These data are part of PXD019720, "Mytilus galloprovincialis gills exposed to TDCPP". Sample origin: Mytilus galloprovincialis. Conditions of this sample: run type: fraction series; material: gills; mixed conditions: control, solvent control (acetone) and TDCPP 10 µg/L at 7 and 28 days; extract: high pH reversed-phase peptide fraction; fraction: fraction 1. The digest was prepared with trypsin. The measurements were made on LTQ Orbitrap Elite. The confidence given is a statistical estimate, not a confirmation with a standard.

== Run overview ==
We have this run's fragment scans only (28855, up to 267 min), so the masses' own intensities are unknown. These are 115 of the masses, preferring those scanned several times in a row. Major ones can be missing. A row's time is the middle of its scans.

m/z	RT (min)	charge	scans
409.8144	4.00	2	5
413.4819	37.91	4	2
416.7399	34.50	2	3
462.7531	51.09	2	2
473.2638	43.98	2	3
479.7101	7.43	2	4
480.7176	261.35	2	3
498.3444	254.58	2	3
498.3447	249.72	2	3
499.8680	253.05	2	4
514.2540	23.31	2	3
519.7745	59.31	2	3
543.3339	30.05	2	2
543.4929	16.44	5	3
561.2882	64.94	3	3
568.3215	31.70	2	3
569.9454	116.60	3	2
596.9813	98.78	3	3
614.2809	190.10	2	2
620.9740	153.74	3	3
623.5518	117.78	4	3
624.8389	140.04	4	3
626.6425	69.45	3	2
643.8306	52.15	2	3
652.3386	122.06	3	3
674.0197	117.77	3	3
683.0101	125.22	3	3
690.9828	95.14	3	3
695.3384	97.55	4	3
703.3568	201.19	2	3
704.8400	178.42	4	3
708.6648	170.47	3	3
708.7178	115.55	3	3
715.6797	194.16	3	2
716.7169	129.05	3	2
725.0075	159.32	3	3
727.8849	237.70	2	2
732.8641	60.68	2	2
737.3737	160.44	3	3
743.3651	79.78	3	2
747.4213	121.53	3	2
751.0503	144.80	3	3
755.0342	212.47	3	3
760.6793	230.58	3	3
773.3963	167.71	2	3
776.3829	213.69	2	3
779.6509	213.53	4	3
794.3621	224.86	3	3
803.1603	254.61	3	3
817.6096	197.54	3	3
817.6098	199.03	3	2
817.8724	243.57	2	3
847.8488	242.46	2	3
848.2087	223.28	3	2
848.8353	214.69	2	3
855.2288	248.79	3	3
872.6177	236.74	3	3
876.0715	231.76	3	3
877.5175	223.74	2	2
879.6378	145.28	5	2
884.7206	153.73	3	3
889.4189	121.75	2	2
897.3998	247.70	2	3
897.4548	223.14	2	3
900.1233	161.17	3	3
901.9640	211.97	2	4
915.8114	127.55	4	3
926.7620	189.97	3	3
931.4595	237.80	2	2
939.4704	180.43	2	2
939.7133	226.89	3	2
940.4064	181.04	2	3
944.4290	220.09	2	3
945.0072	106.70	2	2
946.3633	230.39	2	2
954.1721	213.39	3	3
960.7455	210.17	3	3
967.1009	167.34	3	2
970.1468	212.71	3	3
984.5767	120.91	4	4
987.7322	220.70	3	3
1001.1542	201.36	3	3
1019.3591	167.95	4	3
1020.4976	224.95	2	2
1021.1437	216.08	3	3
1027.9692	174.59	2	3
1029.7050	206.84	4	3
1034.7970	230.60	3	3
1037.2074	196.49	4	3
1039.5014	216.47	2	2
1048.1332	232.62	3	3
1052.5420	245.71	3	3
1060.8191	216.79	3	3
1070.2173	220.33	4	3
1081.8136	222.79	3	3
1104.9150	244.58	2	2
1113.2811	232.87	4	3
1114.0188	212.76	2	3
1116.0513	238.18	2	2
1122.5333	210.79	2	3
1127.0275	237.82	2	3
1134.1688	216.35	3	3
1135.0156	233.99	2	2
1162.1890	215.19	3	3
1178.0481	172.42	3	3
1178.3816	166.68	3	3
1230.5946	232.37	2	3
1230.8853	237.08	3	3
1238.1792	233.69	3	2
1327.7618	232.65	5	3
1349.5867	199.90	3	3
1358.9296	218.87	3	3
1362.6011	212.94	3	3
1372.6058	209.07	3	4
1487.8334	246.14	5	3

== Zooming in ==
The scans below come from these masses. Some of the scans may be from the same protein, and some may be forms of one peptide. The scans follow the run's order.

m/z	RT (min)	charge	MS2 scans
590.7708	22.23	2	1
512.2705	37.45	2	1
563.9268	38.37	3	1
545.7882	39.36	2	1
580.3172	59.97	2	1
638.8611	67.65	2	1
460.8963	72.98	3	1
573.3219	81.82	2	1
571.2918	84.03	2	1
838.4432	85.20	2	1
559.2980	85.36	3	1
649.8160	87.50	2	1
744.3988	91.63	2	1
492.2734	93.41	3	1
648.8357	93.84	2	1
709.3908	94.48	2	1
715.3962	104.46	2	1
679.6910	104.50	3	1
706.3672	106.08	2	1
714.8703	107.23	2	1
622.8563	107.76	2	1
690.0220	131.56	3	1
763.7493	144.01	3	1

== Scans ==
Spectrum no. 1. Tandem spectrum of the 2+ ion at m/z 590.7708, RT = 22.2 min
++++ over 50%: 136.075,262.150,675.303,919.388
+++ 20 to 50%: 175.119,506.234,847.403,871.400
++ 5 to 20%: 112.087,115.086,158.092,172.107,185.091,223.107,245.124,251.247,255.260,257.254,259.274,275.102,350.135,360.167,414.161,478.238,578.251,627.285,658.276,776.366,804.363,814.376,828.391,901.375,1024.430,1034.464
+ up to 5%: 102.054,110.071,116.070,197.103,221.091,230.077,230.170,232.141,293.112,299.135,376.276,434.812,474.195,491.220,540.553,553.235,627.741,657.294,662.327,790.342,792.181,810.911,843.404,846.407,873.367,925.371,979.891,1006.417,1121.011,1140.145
Candidate sequences:
* (ac)-SYGRPSNDSR (prob. 99%)
Protein: Splicing factor, arginine/serine-rich 1/9 (MGAL_10B015778, A0A8B6C5Q8)
Annotated peaks:
- a1, 102.054
- imm R-NH3, 112.087
- imm Y, 136.075
- y1-NH3, 158.092
- y1, 175.119
- int(PS), 185.091
- int(YG), 221.091
- int(ND), 230.077
- y2-NH3, 245.124
- y2, 262.150
- b2-H2O, 275.102
- b2, 293.112
- int(PSN), 299.135
- b3, 350.135
- int(PSND), 414.161
- y4-NH3, 474.195
- a4, 478.238
- y4, 491.220
- b4, 506.234
- y5, 578.251
- y6-H2O, 657.294
- y6-NH3, 658.276
- y6, 675.303
- a7, 776.366
- b7, 804.363
- y7-NH3, 814.376
- y8-NH3, 871.400
- b8-H2O, 901.375
- b8, 919.388
- b9, 1006.417
- y9-NH3, 1034.464

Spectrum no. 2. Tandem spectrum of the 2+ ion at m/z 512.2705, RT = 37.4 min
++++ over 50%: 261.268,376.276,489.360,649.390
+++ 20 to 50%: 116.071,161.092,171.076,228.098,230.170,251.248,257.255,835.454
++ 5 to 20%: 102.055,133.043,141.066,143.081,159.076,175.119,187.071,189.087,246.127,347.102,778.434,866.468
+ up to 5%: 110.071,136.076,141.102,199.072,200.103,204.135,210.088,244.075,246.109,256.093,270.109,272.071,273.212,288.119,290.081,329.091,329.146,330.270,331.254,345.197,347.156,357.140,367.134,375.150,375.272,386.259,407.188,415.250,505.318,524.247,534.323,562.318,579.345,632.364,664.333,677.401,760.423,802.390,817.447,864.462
Candidate sequences:
* STGEC(cam)LK(tmt) (prob. 98%)
Protein: Laminin, gamma 1 (MGAL_10B079776, A0A8B6GPC6)
Annotated peaks:
- imm E, 102.055
- imm C(cam), 133.043
- int(TG-H2O), 141.066
- int(TG), 159.076
- a2, 161.092
- b2-H2O, 171.076
- int(GE), 187.071
- b2, 189.087
- b3-H2O, 228.098
- intact tag, 230.170
- b3, 246.109
- int(TGE-H2O), 270.109
- int(EC(cam)-H2O), 272.071
- int(TGE), 288.119
- int(EC(cam)), 290.081
- int(GEC(cam)-H2O), 329.091
- int(GEC(cam)), 347.102
- a4, 347.156
- b4-H2O, 357.140
- b4, 375.150
- y1, 376.276
- y2, 489.360
- y3-NH3, 632.364
- y3, 649.390
- y4-H2O, 760.423
- y4, 778.434
- y5-H2O, 817.447
- y5, 835.454

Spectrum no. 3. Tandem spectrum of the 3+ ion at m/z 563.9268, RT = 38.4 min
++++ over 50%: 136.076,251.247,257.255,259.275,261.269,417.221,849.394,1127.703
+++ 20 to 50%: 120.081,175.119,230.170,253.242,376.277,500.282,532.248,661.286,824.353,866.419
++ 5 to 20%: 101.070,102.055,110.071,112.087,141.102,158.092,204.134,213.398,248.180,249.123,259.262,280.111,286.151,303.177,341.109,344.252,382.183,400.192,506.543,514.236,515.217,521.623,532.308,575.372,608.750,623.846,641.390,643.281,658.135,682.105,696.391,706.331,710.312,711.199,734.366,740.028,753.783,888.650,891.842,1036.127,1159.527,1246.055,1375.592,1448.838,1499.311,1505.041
Candidate sequences:
* (tmt)-RYSDDYEN(deam)NQR (prob. 99%)
Protein: Mitochondria-eating protein (MGAL_10B062351, A0A8B6E895)
Annotated peaks:
- imm Q, 101.070
- imm E, 102.055
- imm R-NH3, 112.087
- imm Y, 136.076
- y1-NH3, 158.092
- y1, 175.119
- intact tag, 230.170
- y2-NH3, 286.151
- y2, 303.177
- y3-NH3, 400.192
- y3, 417.221
- y4-H2O, 514.236
- y4-NH3, 515.217
- y4, 532.248
- b2-NH3, 532.308
- y5-H2O, 643.281
- y5, 661.286
- b4-NH3, 734.366
- y6, 824.353
- b5-NH3, 849.394
- b5, 866.419

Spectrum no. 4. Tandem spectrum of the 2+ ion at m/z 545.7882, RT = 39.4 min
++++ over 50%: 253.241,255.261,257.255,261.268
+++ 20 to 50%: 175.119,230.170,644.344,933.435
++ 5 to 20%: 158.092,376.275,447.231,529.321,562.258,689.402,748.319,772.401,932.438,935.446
Candidate sequences:
* (tmt)-LADDQSGR (prob. 90%)
Protein: Reverse transcriptase domain-containing protein (MGAL_10B075909, A0A8B6DQ31)
Annotated peaks:
- y1-NH3, 158.092
- y1, 175.119
- intact tag, 230.170
- y4, 447.231
- b3, 529.321
- y5, 562.258
- b4, 644.344
- y7, 748.319
- b5, 772.401

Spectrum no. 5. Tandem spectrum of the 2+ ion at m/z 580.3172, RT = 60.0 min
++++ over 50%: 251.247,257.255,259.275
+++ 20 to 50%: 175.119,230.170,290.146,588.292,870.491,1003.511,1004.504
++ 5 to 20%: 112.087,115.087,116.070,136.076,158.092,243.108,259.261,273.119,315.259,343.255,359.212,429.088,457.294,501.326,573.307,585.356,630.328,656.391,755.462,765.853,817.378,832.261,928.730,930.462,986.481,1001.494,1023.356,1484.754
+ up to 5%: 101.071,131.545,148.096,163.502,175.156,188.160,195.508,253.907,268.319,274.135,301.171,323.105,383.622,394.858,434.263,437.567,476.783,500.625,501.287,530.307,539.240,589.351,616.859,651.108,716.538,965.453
Candidate sequences:
* (tmt)-LNQAVDDR (prob. 99%)
Protein: a variant or close relative of KY-like immunoglobulin-like domain-containing protein (MGAL_10B000226, A0A8B6E6F7)
Annotated peaks:
- imm Q, 101.071
- imm R-NH3, 112.087
- y1-NH3, 158.092
- y1, 175.119
- intact tag, 230.170
- y2-NH3, 273.119
- y2, 290.146
- a1, 315.259
- b1, 343.255
- b2, 457.294
- b3, 585.356
- b4, 656.391
- b5, 755.462
- y7, 817.378
- b6, 870.491

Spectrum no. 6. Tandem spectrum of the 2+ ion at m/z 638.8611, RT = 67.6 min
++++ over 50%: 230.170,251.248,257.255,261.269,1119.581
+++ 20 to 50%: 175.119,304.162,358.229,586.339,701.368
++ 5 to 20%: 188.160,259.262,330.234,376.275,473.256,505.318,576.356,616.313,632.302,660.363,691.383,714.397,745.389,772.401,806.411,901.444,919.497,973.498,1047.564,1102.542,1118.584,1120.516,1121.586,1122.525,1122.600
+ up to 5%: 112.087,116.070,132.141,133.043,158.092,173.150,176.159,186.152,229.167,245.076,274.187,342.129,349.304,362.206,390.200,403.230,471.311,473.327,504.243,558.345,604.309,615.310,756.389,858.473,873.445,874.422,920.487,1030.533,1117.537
Candidate sequences:
* (tmt)-QLDDAEK(tmt) (prob. 99%)
Protein: Laminin, gamma 1 (MGAL_10B079776, A0A8B6GPC6)
Annotated peaks:
- intact tag, 230.170
- a1, 330.234
- b1, 358.229
- y1, 376.275
- b2, 471.311
- y2, 505.318
- a3, 558.345
- y3, 576.356
- b3, 586.339
- y4, 691.383
- b4, 701.368
- b5, 772.401
- y5, 806.411
- b6, 901.444
- y6, 919.497

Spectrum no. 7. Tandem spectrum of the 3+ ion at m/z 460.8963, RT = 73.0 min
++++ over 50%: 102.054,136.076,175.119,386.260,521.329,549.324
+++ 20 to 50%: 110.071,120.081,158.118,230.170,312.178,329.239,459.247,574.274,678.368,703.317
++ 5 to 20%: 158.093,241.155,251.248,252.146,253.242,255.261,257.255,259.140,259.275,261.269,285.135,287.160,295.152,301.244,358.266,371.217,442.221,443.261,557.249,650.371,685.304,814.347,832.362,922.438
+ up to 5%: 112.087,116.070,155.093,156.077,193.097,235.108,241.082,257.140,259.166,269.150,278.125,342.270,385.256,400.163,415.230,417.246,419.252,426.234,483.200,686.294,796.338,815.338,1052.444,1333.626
Candidate sequences:
* (tmt)-VGYEEDFHR (prob. 99%)
Protein: Luc7-like protein 3 (MGAL_10B061712, A0A8B6GR16)
Annotated peaks:
- imm E, 102.054
- imm H, 110.071
- imm R-NH3, 112.087
- imm F, 120.081
- imm Y, 136.076
- y1-NH3, 158.093
- y1, 175.119
- intact tag, 230.170
- int(FH-CO), 257.140
- y6+++, 278.125
- int(FH), 285.135
- y2-NH3, 295.152
- a1, 301.244
- y2, 312.178
- b1, 329.239
- a2, 358.266
- b2, 386.260
- int(DFH), 400.163
- y3-NH3, 442.221
- y3, 459.247
- a3, 521.329
- b3, 549.324
- y4-NH3, 557.249
- y4, 574.274
- a4, 650.371
- b4, 678.368
- y5-H2O, 685.304
- y5-NH3, 686.294
- y5, 703.317
- y6-H2O, 814.347
- y6-NH3, 815.338
- y6, 832.362
- b6, 922.438
- y8, 1052.444

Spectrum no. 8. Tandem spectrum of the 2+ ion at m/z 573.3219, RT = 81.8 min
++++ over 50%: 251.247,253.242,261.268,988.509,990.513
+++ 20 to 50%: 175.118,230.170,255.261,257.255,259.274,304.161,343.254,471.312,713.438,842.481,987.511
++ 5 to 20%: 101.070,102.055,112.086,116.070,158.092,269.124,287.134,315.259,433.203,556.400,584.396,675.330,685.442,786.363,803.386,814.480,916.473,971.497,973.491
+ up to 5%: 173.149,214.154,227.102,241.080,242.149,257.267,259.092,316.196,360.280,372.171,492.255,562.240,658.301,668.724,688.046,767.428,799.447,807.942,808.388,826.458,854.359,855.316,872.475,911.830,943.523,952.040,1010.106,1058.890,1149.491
Candidate sequences:
* (tmt)-LQLEEER (prob. 98%)
Protein: Cilia- and flagella-associated protein 97 (MGAL_10B037556, A0A8B6G465)
Annotated peaks:
- imm Q, 101.070
- imm E, 102.055
- imm R-NH3, 112.086
- y1-NH3, 158.092
- y1, 175.118
- intact tag, 230.170
- y2-NH3, 287.134
- y2, 304.161
- a1, 315.259
- b1, 343.254
- y3, 433.203
- b2, 471.312
- a3, 556.400
- y4, 562.240
- b3, 584.396
- y5-NH3, 658.301
- y5, 675.330
- a4, 685.442
- b4, 713.438
- y6-NH3, 786.363
- y6, 803.386
- a5, 814.480
- b5, 842.481

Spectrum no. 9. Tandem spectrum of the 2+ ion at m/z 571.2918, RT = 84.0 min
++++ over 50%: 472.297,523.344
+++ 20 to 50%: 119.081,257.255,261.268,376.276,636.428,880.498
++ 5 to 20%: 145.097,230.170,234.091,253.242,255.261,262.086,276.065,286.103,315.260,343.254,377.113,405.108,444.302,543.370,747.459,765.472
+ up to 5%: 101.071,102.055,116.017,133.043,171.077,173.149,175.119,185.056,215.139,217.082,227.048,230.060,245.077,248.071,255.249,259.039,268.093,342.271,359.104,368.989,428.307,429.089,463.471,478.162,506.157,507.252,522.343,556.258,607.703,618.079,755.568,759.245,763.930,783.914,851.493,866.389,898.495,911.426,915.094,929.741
Candidate sequences:
* TC(cam)DEIFK(tmt) (prob. 98%)
Protein: Fibrillin 1 (MGAL_10B052405, A0A8B6FCU4)
Annotated peaks:
- imm E, 102.055
- imm C(cam), 133.043
- intact tag, 230.170
- a2, 234.091
- b2, 262.086
- b3-H2O, 359.104
- y1, 376.276
- b3, 377.113
- int(C(cam)DE), 405.108
- a4, 478.162
- b4, 506.157
- y2, 523.344
- y3, 636.428
- y4-H2O, 747.459
- y4, 765.472
- y5, 880.498

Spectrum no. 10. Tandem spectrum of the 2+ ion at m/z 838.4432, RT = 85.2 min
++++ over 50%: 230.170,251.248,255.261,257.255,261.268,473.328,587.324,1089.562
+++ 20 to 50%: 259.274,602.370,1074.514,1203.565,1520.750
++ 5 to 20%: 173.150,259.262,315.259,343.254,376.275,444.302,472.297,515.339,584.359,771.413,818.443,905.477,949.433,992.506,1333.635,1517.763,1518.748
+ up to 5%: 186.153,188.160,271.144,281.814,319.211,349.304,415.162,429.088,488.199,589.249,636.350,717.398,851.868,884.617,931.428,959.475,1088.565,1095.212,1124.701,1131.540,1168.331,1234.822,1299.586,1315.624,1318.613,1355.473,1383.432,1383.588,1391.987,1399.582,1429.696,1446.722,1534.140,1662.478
Candidate sequences:
* (tmt)-IEDPSSTDEPK(tmt) (prob. 99%)
Protein: Kinesin-like protein 6 (MGAL_10B076304, A0A8B6FW02)
Annotated peaks:
- intact tag, 230.170
- a1, 315.259
- b1, 343.254
- y1, 376.275
- a2, 444.302
- b2, 472.297
- y2, 473.328
- int(PSSTD), 488.199
- y3-H2O, 584.359
- b3, 587.324
- y3, 602.370
- y4, 717.398
- b5, 771.413
- y5, 818.443
- y6, 905.477
- y7, 992.506
- b8, 1074.514
- y8, 1089.562
- b9, 1203.565
- y10-H2O, 1315.624
- y10, 1333.635

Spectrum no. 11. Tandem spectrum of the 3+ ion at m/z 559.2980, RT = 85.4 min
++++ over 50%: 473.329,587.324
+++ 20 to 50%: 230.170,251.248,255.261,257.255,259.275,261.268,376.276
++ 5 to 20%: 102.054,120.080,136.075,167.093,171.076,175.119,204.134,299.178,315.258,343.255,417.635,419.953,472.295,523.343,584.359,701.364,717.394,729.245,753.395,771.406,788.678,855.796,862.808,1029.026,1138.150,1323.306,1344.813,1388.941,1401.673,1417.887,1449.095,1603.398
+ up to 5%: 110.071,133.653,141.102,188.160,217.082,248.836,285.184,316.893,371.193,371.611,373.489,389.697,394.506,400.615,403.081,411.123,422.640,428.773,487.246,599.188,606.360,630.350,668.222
Same neutral mass as scan 10, at another charge and at about the same time. The peaks in common include scan 10's b1, b2, b3, b5, y1, y2 and y4.
Candidate sequences:
* (tmt)-IEDPSSTDEPK(tmt) (prob. 99%)
Protein: Kinesin-like protein 6 (MGAL_10B076304, A0A8B6FW02)
Annotated peaks:
- imm E, 102.054
- intact tag, 230.170
- a1, 315.258
- b1, 343.255
- y1, 376.276
- b2, 472.295
- y2, 473.329
- y3-H2O, 584.359
- b3, 587.324
- y4, 717.394
- b5-H2O, 753.395
- b5, 771.406

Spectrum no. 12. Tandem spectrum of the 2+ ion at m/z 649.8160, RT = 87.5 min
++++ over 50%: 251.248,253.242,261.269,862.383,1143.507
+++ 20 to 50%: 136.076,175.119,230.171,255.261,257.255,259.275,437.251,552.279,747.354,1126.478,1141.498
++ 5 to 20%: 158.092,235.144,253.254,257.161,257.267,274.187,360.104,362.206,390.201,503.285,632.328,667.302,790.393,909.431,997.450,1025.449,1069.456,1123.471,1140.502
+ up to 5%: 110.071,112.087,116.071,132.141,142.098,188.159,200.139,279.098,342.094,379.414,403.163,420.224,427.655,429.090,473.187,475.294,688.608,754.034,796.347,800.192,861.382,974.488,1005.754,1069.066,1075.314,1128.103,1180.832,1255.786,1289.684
Candidate sequences:
* (tmt)-C(cam)LEDDYVR (prob. 99%)
Protein: KY-like immunoglobulin-like domain-containing protein (MGAL_10B000226, A0A8B6E6F7)
Annotated peaks:
- imm R-NH3, 112.087
- imm Y, 136.076
- y1-NH3, 158.092
- y1, 175.119
- intact tag, 230.171
- y2-NH3, 257.161
- y2, 274.187
- int(EDD-H2O), 342.094
- int(EDD), 360.104
- a1, 362.206
- b1, 390.201
- y3-NH3, 420.224
- y3, 437.251
- int(LEDD), 473.187
- a2, 475.294
- b2, 503.285
- y4, 552.279
- b3, 632.328
- y5, 667.302
- b4, 747.354
- y6, 796.347
- b5, 862.383
- y7, 909.431
- a6, 997.450
- b6, 1025.449

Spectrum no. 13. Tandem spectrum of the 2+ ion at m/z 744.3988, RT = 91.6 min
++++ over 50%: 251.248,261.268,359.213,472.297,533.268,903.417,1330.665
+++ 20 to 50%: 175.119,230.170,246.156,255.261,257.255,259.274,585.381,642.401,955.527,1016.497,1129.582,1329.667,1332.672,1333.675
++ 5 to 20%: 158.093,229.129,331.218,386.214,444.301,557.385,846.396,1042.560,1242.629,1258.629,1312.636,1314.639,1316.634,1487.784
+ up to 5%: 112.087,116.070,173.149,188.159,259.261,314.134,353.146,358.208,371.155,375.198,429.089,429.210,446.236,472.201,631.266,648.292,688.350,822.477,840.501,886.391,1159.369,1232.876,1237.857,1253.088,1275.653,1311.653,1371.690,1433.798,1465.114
Candidate sequences:
* (tmt)-ELLGPTDSAEAR (prob. 99%)
Protein: Nucleoside-diphosphate kinase (MGAL_10B068071, A0A8B6C6M3)
Annotated peaks:
- imm R-NH3, 112.087
- y1-NH3, 158.093
- y1, 175.119
- y2-NH3, 229.129
- intact tag, 230.170
- y2, 246.156
- int(PTD), 314.134
- a1, 331.218
- b1, 359.213
- int(GPTD), 371.155
- y3, 375.198
- y4-NH3, 429.210
- a2, 444.301
- y4, 446.236
- int(PTDSA), 472.201
- b2, 472.297
- y5, 533.268
- a3, 557.385
- b3, 585.381
- y6-NH3, 631.266
- b4, 642.401
- y6, 648.292
- b6, 840.501
- y8, 846.396
- y9-NH3, 886.391
- y9, 903.417
- b7, 955.527
- y10, 1016.497
- b8, 1042.560
- y11, 1129.582
- b10, 1242.629
- parent, 1487.784

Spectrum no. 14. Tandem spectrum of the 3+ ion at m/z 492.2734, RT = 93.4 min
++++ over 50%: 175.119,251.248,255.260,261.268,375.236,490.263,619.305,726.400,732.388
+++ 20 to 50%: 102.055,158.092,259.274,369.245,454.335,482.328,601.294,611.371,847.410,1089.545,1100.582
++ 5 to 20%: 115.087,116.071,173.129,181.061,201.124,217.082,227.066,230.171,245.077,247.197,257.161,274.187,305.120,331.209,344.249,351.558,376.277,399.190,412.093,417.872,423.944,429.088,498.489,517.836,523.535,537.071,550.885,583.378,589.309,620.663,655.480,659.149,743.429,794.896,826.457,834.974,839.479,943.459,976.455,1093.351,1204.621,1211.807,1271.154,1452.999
Candidate sequences:
* (tmt)-RIEDLEDTVR (prob. 99%)
Protein: CAP-Gly domain-containing protein (MGAL_10B088758, A0A8B6E8G8)
Annotated peaks:
- imm E, 102.055
- y1-NH3, 158.092
- int(TV-CO), 173.129
- y1, 175.119
- int(TV), 201.124
- int(DT), 217.082
- int(ED-H2O), 227.066
- intact tag, 230.171
- int(ED), 245.077
- y2-NH3, 257.161
- y2, 274.187
- y3, 375.236
- b2-NH3, 482.328
- y4, 490.263
- y5-H2O, 601.294
- b3-NH3, 611.371
- y5, 619.305
- b4-NH3, 726.400
- y6, 732.388
- b4, 743.429
- b5-NH3, 839.479
- y7, 847.410
- y8, 976.455
- y9, 1089.545
- b7, 1100.582

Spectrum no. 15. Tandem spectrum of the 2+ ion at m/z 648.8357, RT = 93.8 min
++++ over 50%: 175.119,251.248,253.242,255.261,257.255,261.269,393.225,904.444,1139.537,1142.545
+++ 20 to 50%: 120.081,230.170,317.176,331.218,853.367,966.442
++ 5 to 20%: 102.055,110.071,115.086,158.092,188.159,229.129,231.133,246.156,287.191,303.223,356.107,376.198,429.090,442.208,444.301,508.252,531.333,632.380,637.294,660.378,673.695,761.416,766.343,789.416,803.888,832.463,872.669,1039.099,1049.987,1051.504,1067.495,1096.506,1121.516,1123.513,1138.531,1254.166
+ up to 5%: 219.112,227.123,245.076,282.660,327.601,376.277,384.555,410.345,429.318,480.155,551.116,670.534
Candidate sequences:
* (tmt)-TISEEDFAR (prob. 99%)
Protein: EF-hand domain-containing protein (MGAL_10B002775, A0A8B6FME1)
Annotated peaks:
- imm E, 102.055
- imm F, 120.081
- y1-NH3, 158.092
- y1, 175.119
- y2-NH3, 229.129
- intact tag, 230.170
- y2, 246.156
- a1, 303.223
- b1, 331.218
- y3-NH3, 376.198
- y3, 393.225
- b2, 444.301
- y4, 508.252
- b3, 531.333
- a4, 632.380
- y5, 637.294
- b4, 660.378
- y6, 766.343
- b5, 789.416
- y7, 853.367
- b6, 904.444
- y8, 966.442
- b7, 1051.504

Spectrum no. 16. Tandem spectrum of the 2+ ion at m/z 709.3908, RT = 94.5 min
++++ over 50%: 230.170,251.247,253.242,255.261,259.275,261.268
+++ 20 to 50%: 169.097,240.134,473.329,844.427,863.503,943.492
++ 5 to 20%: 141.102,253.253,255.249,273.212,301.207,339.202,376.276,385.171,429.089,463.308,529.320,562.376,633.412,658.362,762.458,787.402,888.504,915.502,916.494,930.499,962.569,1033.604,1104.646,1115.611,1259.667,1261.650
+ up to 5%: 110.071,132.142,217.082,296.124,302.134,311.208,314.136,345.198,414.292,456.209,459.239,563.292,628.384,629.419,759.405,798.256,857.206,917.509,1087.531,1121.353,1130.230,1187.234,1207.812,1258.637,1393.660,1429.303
Candidate sequences:
* DTPAAVTEAVSK(tmt) (prob. 99%)
Protein: Uncharacterized protein (MGAL_10B092381A, A0A8B6BGA0)
Annotated peaks:
- b2, 217.082
- intact tag, 230.170
- b3-H2O, 296.124
- b3, 314.136
- y1, 376.276
- b4, 385.171
- b5, 456.209
- y2, 463.308
- y3, 562.376
- y4, 633.412
- y5, 762.458
- y6, 863.503
- y7, 962.569
- y8, 1033.604
- y9, 1104.646

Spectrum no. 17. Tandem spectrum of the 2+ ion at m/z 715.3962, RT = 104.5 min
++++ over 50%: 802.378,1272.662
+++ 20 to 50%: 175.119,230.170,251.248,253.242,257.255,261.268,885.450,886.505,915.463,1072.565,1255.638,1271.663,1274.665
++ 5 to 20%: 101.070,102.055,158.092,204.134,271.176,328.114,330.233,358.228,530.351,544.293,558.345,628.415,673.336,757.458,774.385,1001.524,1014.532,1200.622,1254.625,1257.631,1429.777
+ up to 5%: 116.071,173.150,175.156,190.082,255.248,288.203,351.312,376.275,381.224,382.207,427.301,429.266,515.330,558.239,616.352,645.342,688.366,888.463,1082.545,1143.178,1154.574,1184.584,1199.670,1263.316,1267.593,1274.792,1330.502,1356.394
Candidate sequences:
* (tmt)-QADEELVQLR (prob. 99%)
Protein: Outer dense fiber protein 2 (MGAL_10B014479, A0A8B6FSY5)
Annotated peaks:
- imm Q, 101.070
- imm E, 102.055
- y1-NH3, 158.092
- y1, 175.119
- intact tag, 230.170
- y2-NH3, 271.176
- y2, 288.203
- a1, 330.233
- b1, 358.228
- b2, 429.266
- y4, 515.330
- b3, 544.293
- y5, 628.415
- a4, 645.342
- b4, 673.336
- y6, 757.458
- a5, 774.385
- b5, 802.378
- y7, 886.505
- b6, 915.463
- y8, 1001.524
- b7, 1014.532
- y9, 1072.565
- parent, 1429.777

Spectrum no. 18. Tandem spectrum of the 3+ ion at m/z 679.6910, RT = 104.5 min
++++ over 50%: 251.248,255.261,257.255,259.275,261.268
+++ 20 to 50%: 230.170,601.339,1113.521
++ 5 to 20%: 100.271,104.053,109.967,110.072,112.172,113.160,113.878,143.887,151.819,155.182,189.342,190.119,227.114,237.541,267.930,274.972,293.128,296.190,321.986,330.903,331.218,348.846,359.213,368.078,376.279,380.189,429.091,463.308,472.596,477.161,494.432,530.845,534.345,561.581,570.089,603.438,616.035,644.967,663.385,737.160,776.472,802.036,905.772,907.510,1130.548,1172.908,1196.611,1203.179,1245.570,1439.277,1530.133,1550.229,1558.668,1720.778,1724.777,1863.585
Candidate sequences:
* (tmt)-ELEEREDMLEASK(tmt) (prob. 99%)
Protein: Outer dense fiber protein 2 (MGAL_10B014479, A0A8B6FSY5)
Annotated peaks:
- imm M, 104.053
- intact tag, 230.170
- a1, 331.218
- b1, 359.213
- y1, 376.279
- y2, 463.308
- y3, 534.345
- b3, 601.339
- y4, 663.385
- y5, 776.472
- y6, 907.510
- b7-NH3, 1113.521
- b7, 1130.548

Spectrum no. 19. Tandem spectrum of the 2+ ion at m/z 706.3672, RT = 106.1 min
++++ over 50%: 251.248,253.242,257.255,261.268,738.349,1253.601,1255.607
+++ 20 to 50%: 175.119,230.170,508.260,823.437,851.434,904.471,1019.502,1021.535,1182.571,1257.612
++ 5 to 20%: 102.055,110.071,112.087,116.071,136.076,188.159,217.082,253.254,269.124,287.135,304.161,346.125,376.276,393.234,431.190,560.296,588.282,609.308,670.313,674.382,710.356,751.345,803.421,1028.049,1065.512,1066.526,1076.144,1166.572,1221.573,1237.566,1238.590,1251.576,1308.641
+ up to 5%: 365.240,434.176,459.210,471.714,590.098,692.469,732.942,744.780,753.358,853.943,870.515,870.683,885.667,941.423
Candidate sequences:
* (tmt)-YDTEILGSER (prob. 99%)
Protein: Outer dense fiber protein 2 (MGAL_10B014479, A0A8B6FSY5)
Annotated peaks:
- imm E, 102.055
- imm R-NH3, 112.087
- imm Y, 136.076
- y1, 175.119
- intact tag, 230.170
- y2-NH3, 287.135
- y2, 304.161
- int(DTE), 346.125
- a1, 365.240
- b1, 393.234
- y4-NH3, 431.190
- int(DTEI), 459.210
- b2, 508.260
- b3, 609.308
- y6, 674.382
- a4, 710.356
- b4, 738.349
- y7, 803.421
- a5, 823.437
- b5, 851.434
- y8, 904.471
- y9, 1019.502
- b7, 1021.535

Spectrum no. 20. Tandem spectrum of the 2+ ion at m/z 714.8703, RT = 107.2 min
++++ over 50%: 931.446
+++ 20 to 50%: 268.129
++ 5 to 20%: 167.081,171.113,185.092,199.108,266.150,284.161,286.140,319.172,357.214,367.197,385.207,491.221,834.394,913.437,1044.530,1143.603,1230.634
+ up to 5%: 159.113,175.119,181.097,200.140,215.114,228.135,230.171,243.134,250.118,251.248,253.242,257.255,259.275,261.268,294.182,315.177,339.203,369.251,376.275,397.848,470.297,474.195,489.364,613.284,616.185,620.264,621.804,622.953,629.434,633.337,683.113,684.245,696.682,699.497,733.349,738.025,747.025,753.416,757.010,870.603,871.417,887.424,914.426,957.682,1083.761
Candidate sequences:
* TPSVIPTLEGDSGR (prob. 99%)
Protein: Uncharacterized protein (MGAL_10B092381A, A0A8B6BGA0)
Annotated peaks:
- int(PS-H2O), 167.081
- a2, 171.113
- y1, 175.119
- b2-H2O, 181.097
- int(PS), 185.092
- b2, 199.108
- y2-NH3, 215.114
- int(LE), 243.134
- int(PSV-H2O), 266.150
- b3-H2O, 268.129
- int(PSV), 284.161
- b3, 286.140
- y3, 319.172
- a4, 357.214
- b4-H2O, 367.197
- b4, 385.207
- y5-NH3, 474.195
- y5, 491.221
- int(PTLEGD), 613.284
- y6, 620.264
- y7, 733.349
- y8, 834.394
- y9-H2O, 913.437
- y9-NH3, 914.426
- y9, 931.446
- y10, 1044.530
- y11, 1143.603
- y12, 1230.634

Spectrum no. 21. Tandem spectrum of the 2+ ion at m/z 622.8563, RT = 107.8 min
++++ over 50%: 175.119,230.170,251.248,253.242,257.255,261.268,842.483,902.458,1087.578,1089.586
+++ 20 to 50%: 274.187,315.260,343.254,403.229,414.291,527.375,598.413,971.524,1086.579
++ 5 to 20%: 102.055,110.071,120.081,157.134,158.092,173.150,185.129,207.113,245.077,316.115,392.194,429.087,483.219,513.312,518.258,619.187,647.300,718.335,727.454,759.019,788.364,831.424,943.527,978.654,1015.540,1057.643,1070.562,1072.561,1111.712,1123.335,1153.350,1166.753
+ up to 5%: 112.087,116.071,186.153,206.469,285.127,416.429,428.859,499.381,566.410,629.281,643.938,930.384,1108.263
Candidate sequences:
* (tmt)-LALAEDEVR (prob. 99%)
Protein: Mitochondria-eating protein (MGAL_10B062351, A0A8B6E895)
Annotated peaks:
- imm E, 102.055
- imm R-NH3, 112.087
- y1-NH3, 158.092
- y1, 175.119
- intact tag, 230.170
- y2, 274.187
- a1, 315.260
- int(AED), 316.115
- b1, 343.254
- y3, 403.229
- b2, 414.291
- a3, 499.381
- y4, 518.258
- b3, 527.375
- b4, 598.413
- y5, 647.300
- y6, 718.335
- b5, 727.454
- y7, 831.424
- b6, 842.483
- y8, 902.458
- a7, 943.527
- b7, 971.524

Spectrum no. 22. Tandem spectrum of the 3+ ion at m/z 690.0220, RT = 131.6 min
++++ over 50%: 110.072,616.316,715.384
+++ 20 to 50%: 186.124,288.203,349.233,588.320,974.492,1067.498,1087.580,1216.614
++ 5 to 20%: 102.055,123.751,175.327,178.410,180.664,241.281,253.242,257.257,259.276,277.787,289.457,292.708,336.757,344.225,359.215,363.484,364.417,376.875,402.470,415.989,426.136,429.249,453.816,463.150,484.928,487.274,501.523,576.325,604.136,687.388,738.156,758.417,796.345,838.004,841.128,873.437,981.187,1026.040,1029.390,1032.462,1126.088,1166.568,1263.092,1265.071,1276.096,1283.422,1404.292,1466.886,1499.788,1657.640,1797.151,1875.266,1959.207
Candidate sequences:
* (tmt)-EQEVHELTDQLNDIR (prob. 99%)
Protein: CAP-Gly domain-containing protein (MGAL_10B088758, A0A8B6E8G8)
Annotated peaks:
- imm E, 102.055
- imm H, 110.072
- y2, 288.203
- b1, 359.215
- b2, 487.274
- a3, 588.320
- b3, 616.316
- a4, 687.388
- b4, 715.384
- y6, 758.417
- y7, 873.437
- y8, 974.492
- y9, 1087.580
- y10, 1216.614

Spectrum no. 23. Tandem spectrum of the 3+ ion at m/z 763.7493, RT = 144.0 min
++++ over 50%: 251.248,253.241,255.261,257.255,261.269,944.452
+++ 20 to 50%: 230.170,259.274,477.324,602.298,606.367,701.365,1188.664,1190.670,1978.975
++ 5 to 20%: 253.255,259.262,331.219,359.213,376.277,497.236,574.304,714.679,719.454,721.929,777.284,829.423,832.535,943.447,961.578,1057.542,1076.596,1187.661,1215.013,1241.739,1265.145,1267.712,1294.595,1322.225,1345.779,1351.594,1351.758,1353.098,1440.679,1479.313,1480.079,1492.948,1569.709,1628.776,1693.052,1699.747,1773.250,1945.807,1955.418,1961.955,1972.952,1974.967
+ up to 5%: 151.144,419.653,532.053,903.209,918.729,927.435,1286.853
Candidate sequences:
* (tmt)-ENEVQDLRDELIETK(tmt) (prob. 99%)
Protein: Mitochondria-eating protein (MGAL_10B062351, A0A8B6E895)
Annotated peaks:
- intact tag, 230.170
- a1, 331.219
- b1, 359.213
- y1, 376.277
- y2, 477.324
- a3, 574.304
- b3, 602.298
- y3, 606.367
- b4, 701.365
- y4, 719.454
- b5, 829.423
- y5, 832.535
- b6-NH3, 927.435
- b6, 944.452
- y6, 961.578
- b7, 1057.542
- y7, 1076.596
- y9, 1345.779
- b10-NH3, 1440.679

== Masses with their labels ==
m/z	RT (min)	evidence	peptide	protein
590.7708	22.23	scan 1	(ac)-SYGRPSNDSR	Splicing factor, arginine/serine-rich 1/9 (A0A8B6C5Q8)
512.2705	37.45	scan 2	STGEC(cam)LK(tmt)	Laminin, gamma 1 (A0A8B6GPC6)
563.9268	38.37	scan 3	(tmt)-RYSDDYEN(deam)NQR	Mitochondria-eating protein (A0A8B6E895)
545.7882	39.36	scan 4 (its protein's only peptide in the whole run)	(tmt)-LADDQSGR	Reverse transcriptase domain-containing protein (A0A8B6DQ31) (rests on one peptide)
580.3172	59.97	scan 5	(tmt)-LNQAVDDR	a variant or close relative of KY-like immunoglobulin-like domain-containing protein (A0A8B6E6F7)
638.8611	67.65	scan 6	(tmt)-QLDDAEK(tmt)	Laminin, gamma 1 (A0A8B6GPC6)
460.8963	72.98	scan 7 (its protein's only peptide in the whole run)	(tmt)-VGYEEDFHR	Luc7-like protein 3 (A0A8B6GR16) (rests on one peptide)
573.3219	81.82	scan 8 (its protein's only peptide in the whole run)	(tmt)-LQLEEER	Cilia- and flagella-associated protein 97 (A0A8B6G465) (rests on one peptide)
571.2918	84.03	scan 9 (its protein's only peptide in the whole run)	TC(cam)DEIFK(tmt)	Fibrillin 1 (A0A8B6FCU4) (rests on one peptide)
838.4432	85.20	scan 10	(tmt)-IEDPSSTDEPK(tmt)	Kinesin-like protein 6 (A0A8B6FW02)
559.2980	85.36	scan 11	(tmt)-IEDPSSTDEPK(tmt)	Kinesin-like protein 6 (A0A8B6FW02)
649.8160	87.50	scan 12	(tmt)-C(cam)LEDDYVR	KY-like immunoglobulin-like domain-containing protein (A0A8B6E6F7)
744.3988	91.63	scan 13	(tmt)-ELLGPTDSAEAR	Nucleoside-diphosphate kinase (A0A8B6C6M3)
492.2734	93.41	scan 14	(tmt)-RIEDLEDTVR	CAP-Gly domain-containing protein (A0A8B6E8G8)
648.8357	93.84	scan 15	(tmt)-TISEEDFAR	EF-hand domain-containing protein (A0A8B6FME1)
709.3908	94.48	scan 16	DTPAAVTEAVSK(tmt)	Uncharacterized protein (A0A8B6BGA0)
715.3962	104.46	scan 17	(tmt)-QADEELVQLR	Outer dense fiber protein 2 (A0A8B6FSY5)
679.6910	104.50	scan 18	(tmt)-ELEEREDMLEASK(tmt)	Outer dense fiber protein 2 (A0A8B6FSY5)
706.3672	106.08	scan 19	(tmt)-YDTEILGSER	Outer dense fiber protein 2 (A0A8B6FSY5)
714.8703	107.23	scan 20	TPSVIPTLEGDSGR	Uncharacterized protein (A0A8B6BGA0)
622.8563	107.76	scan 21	(tmt)-LALAEDEVR	Mitochondria-eating protein (A0A8B6E895)
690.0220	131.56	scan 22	(tmt)-EQEVHELTDQLNDIR	CAP-Gly domain-containing protein (A0A8B6E8G8)
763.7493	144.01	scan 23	(tmt)-ENEVQDLRDELIETK(tmt)	Mitochondria-eating protein (A0A8B6E895)

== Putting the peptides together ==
- Scans 2 and 6: 2 peptides of Laminin, gamma 1 (MGAL_10B079776, A0A8B6GPC6). These scans cover residues 868-874 and 1572-1578 of its 1643 residues.
- Scans 3, 21 and 23: 3 peptides of Mitochondria-eating protein (MGAL_10B062351, A0A8B6E895). These scans cover residues 134-148, 176-184 and 342-352 of its 810 residues.
- Scans 5 and 12: 2 peptides of KY-like immunoglobulin-like domain-containing protein (MGAL_10B000226, A0A8B6E6F7) or of its close relatives.
- Scans 14 and 22: 2 peptides of CAP-Gly domain-containing protein (MGAL_10B088758, A0A8B6E8G8). These scans cover residues 811-820 and 830-844 of its 1690 residues.
- Scans 16 and 20: 2 peptides of Uncharacterized protein (MGAL_10B092381A, A0A8B6BGA0). These scans cover residues 102-127 of its 848 residues.
- Scans 17, 18 and 19: 3 peptides of Outer dense fiber protein 2 (MGAL_10B014479, A0A8B6FSY5). These scans cover residues 150-162, 205-214 and 552-561 of its 849 residues.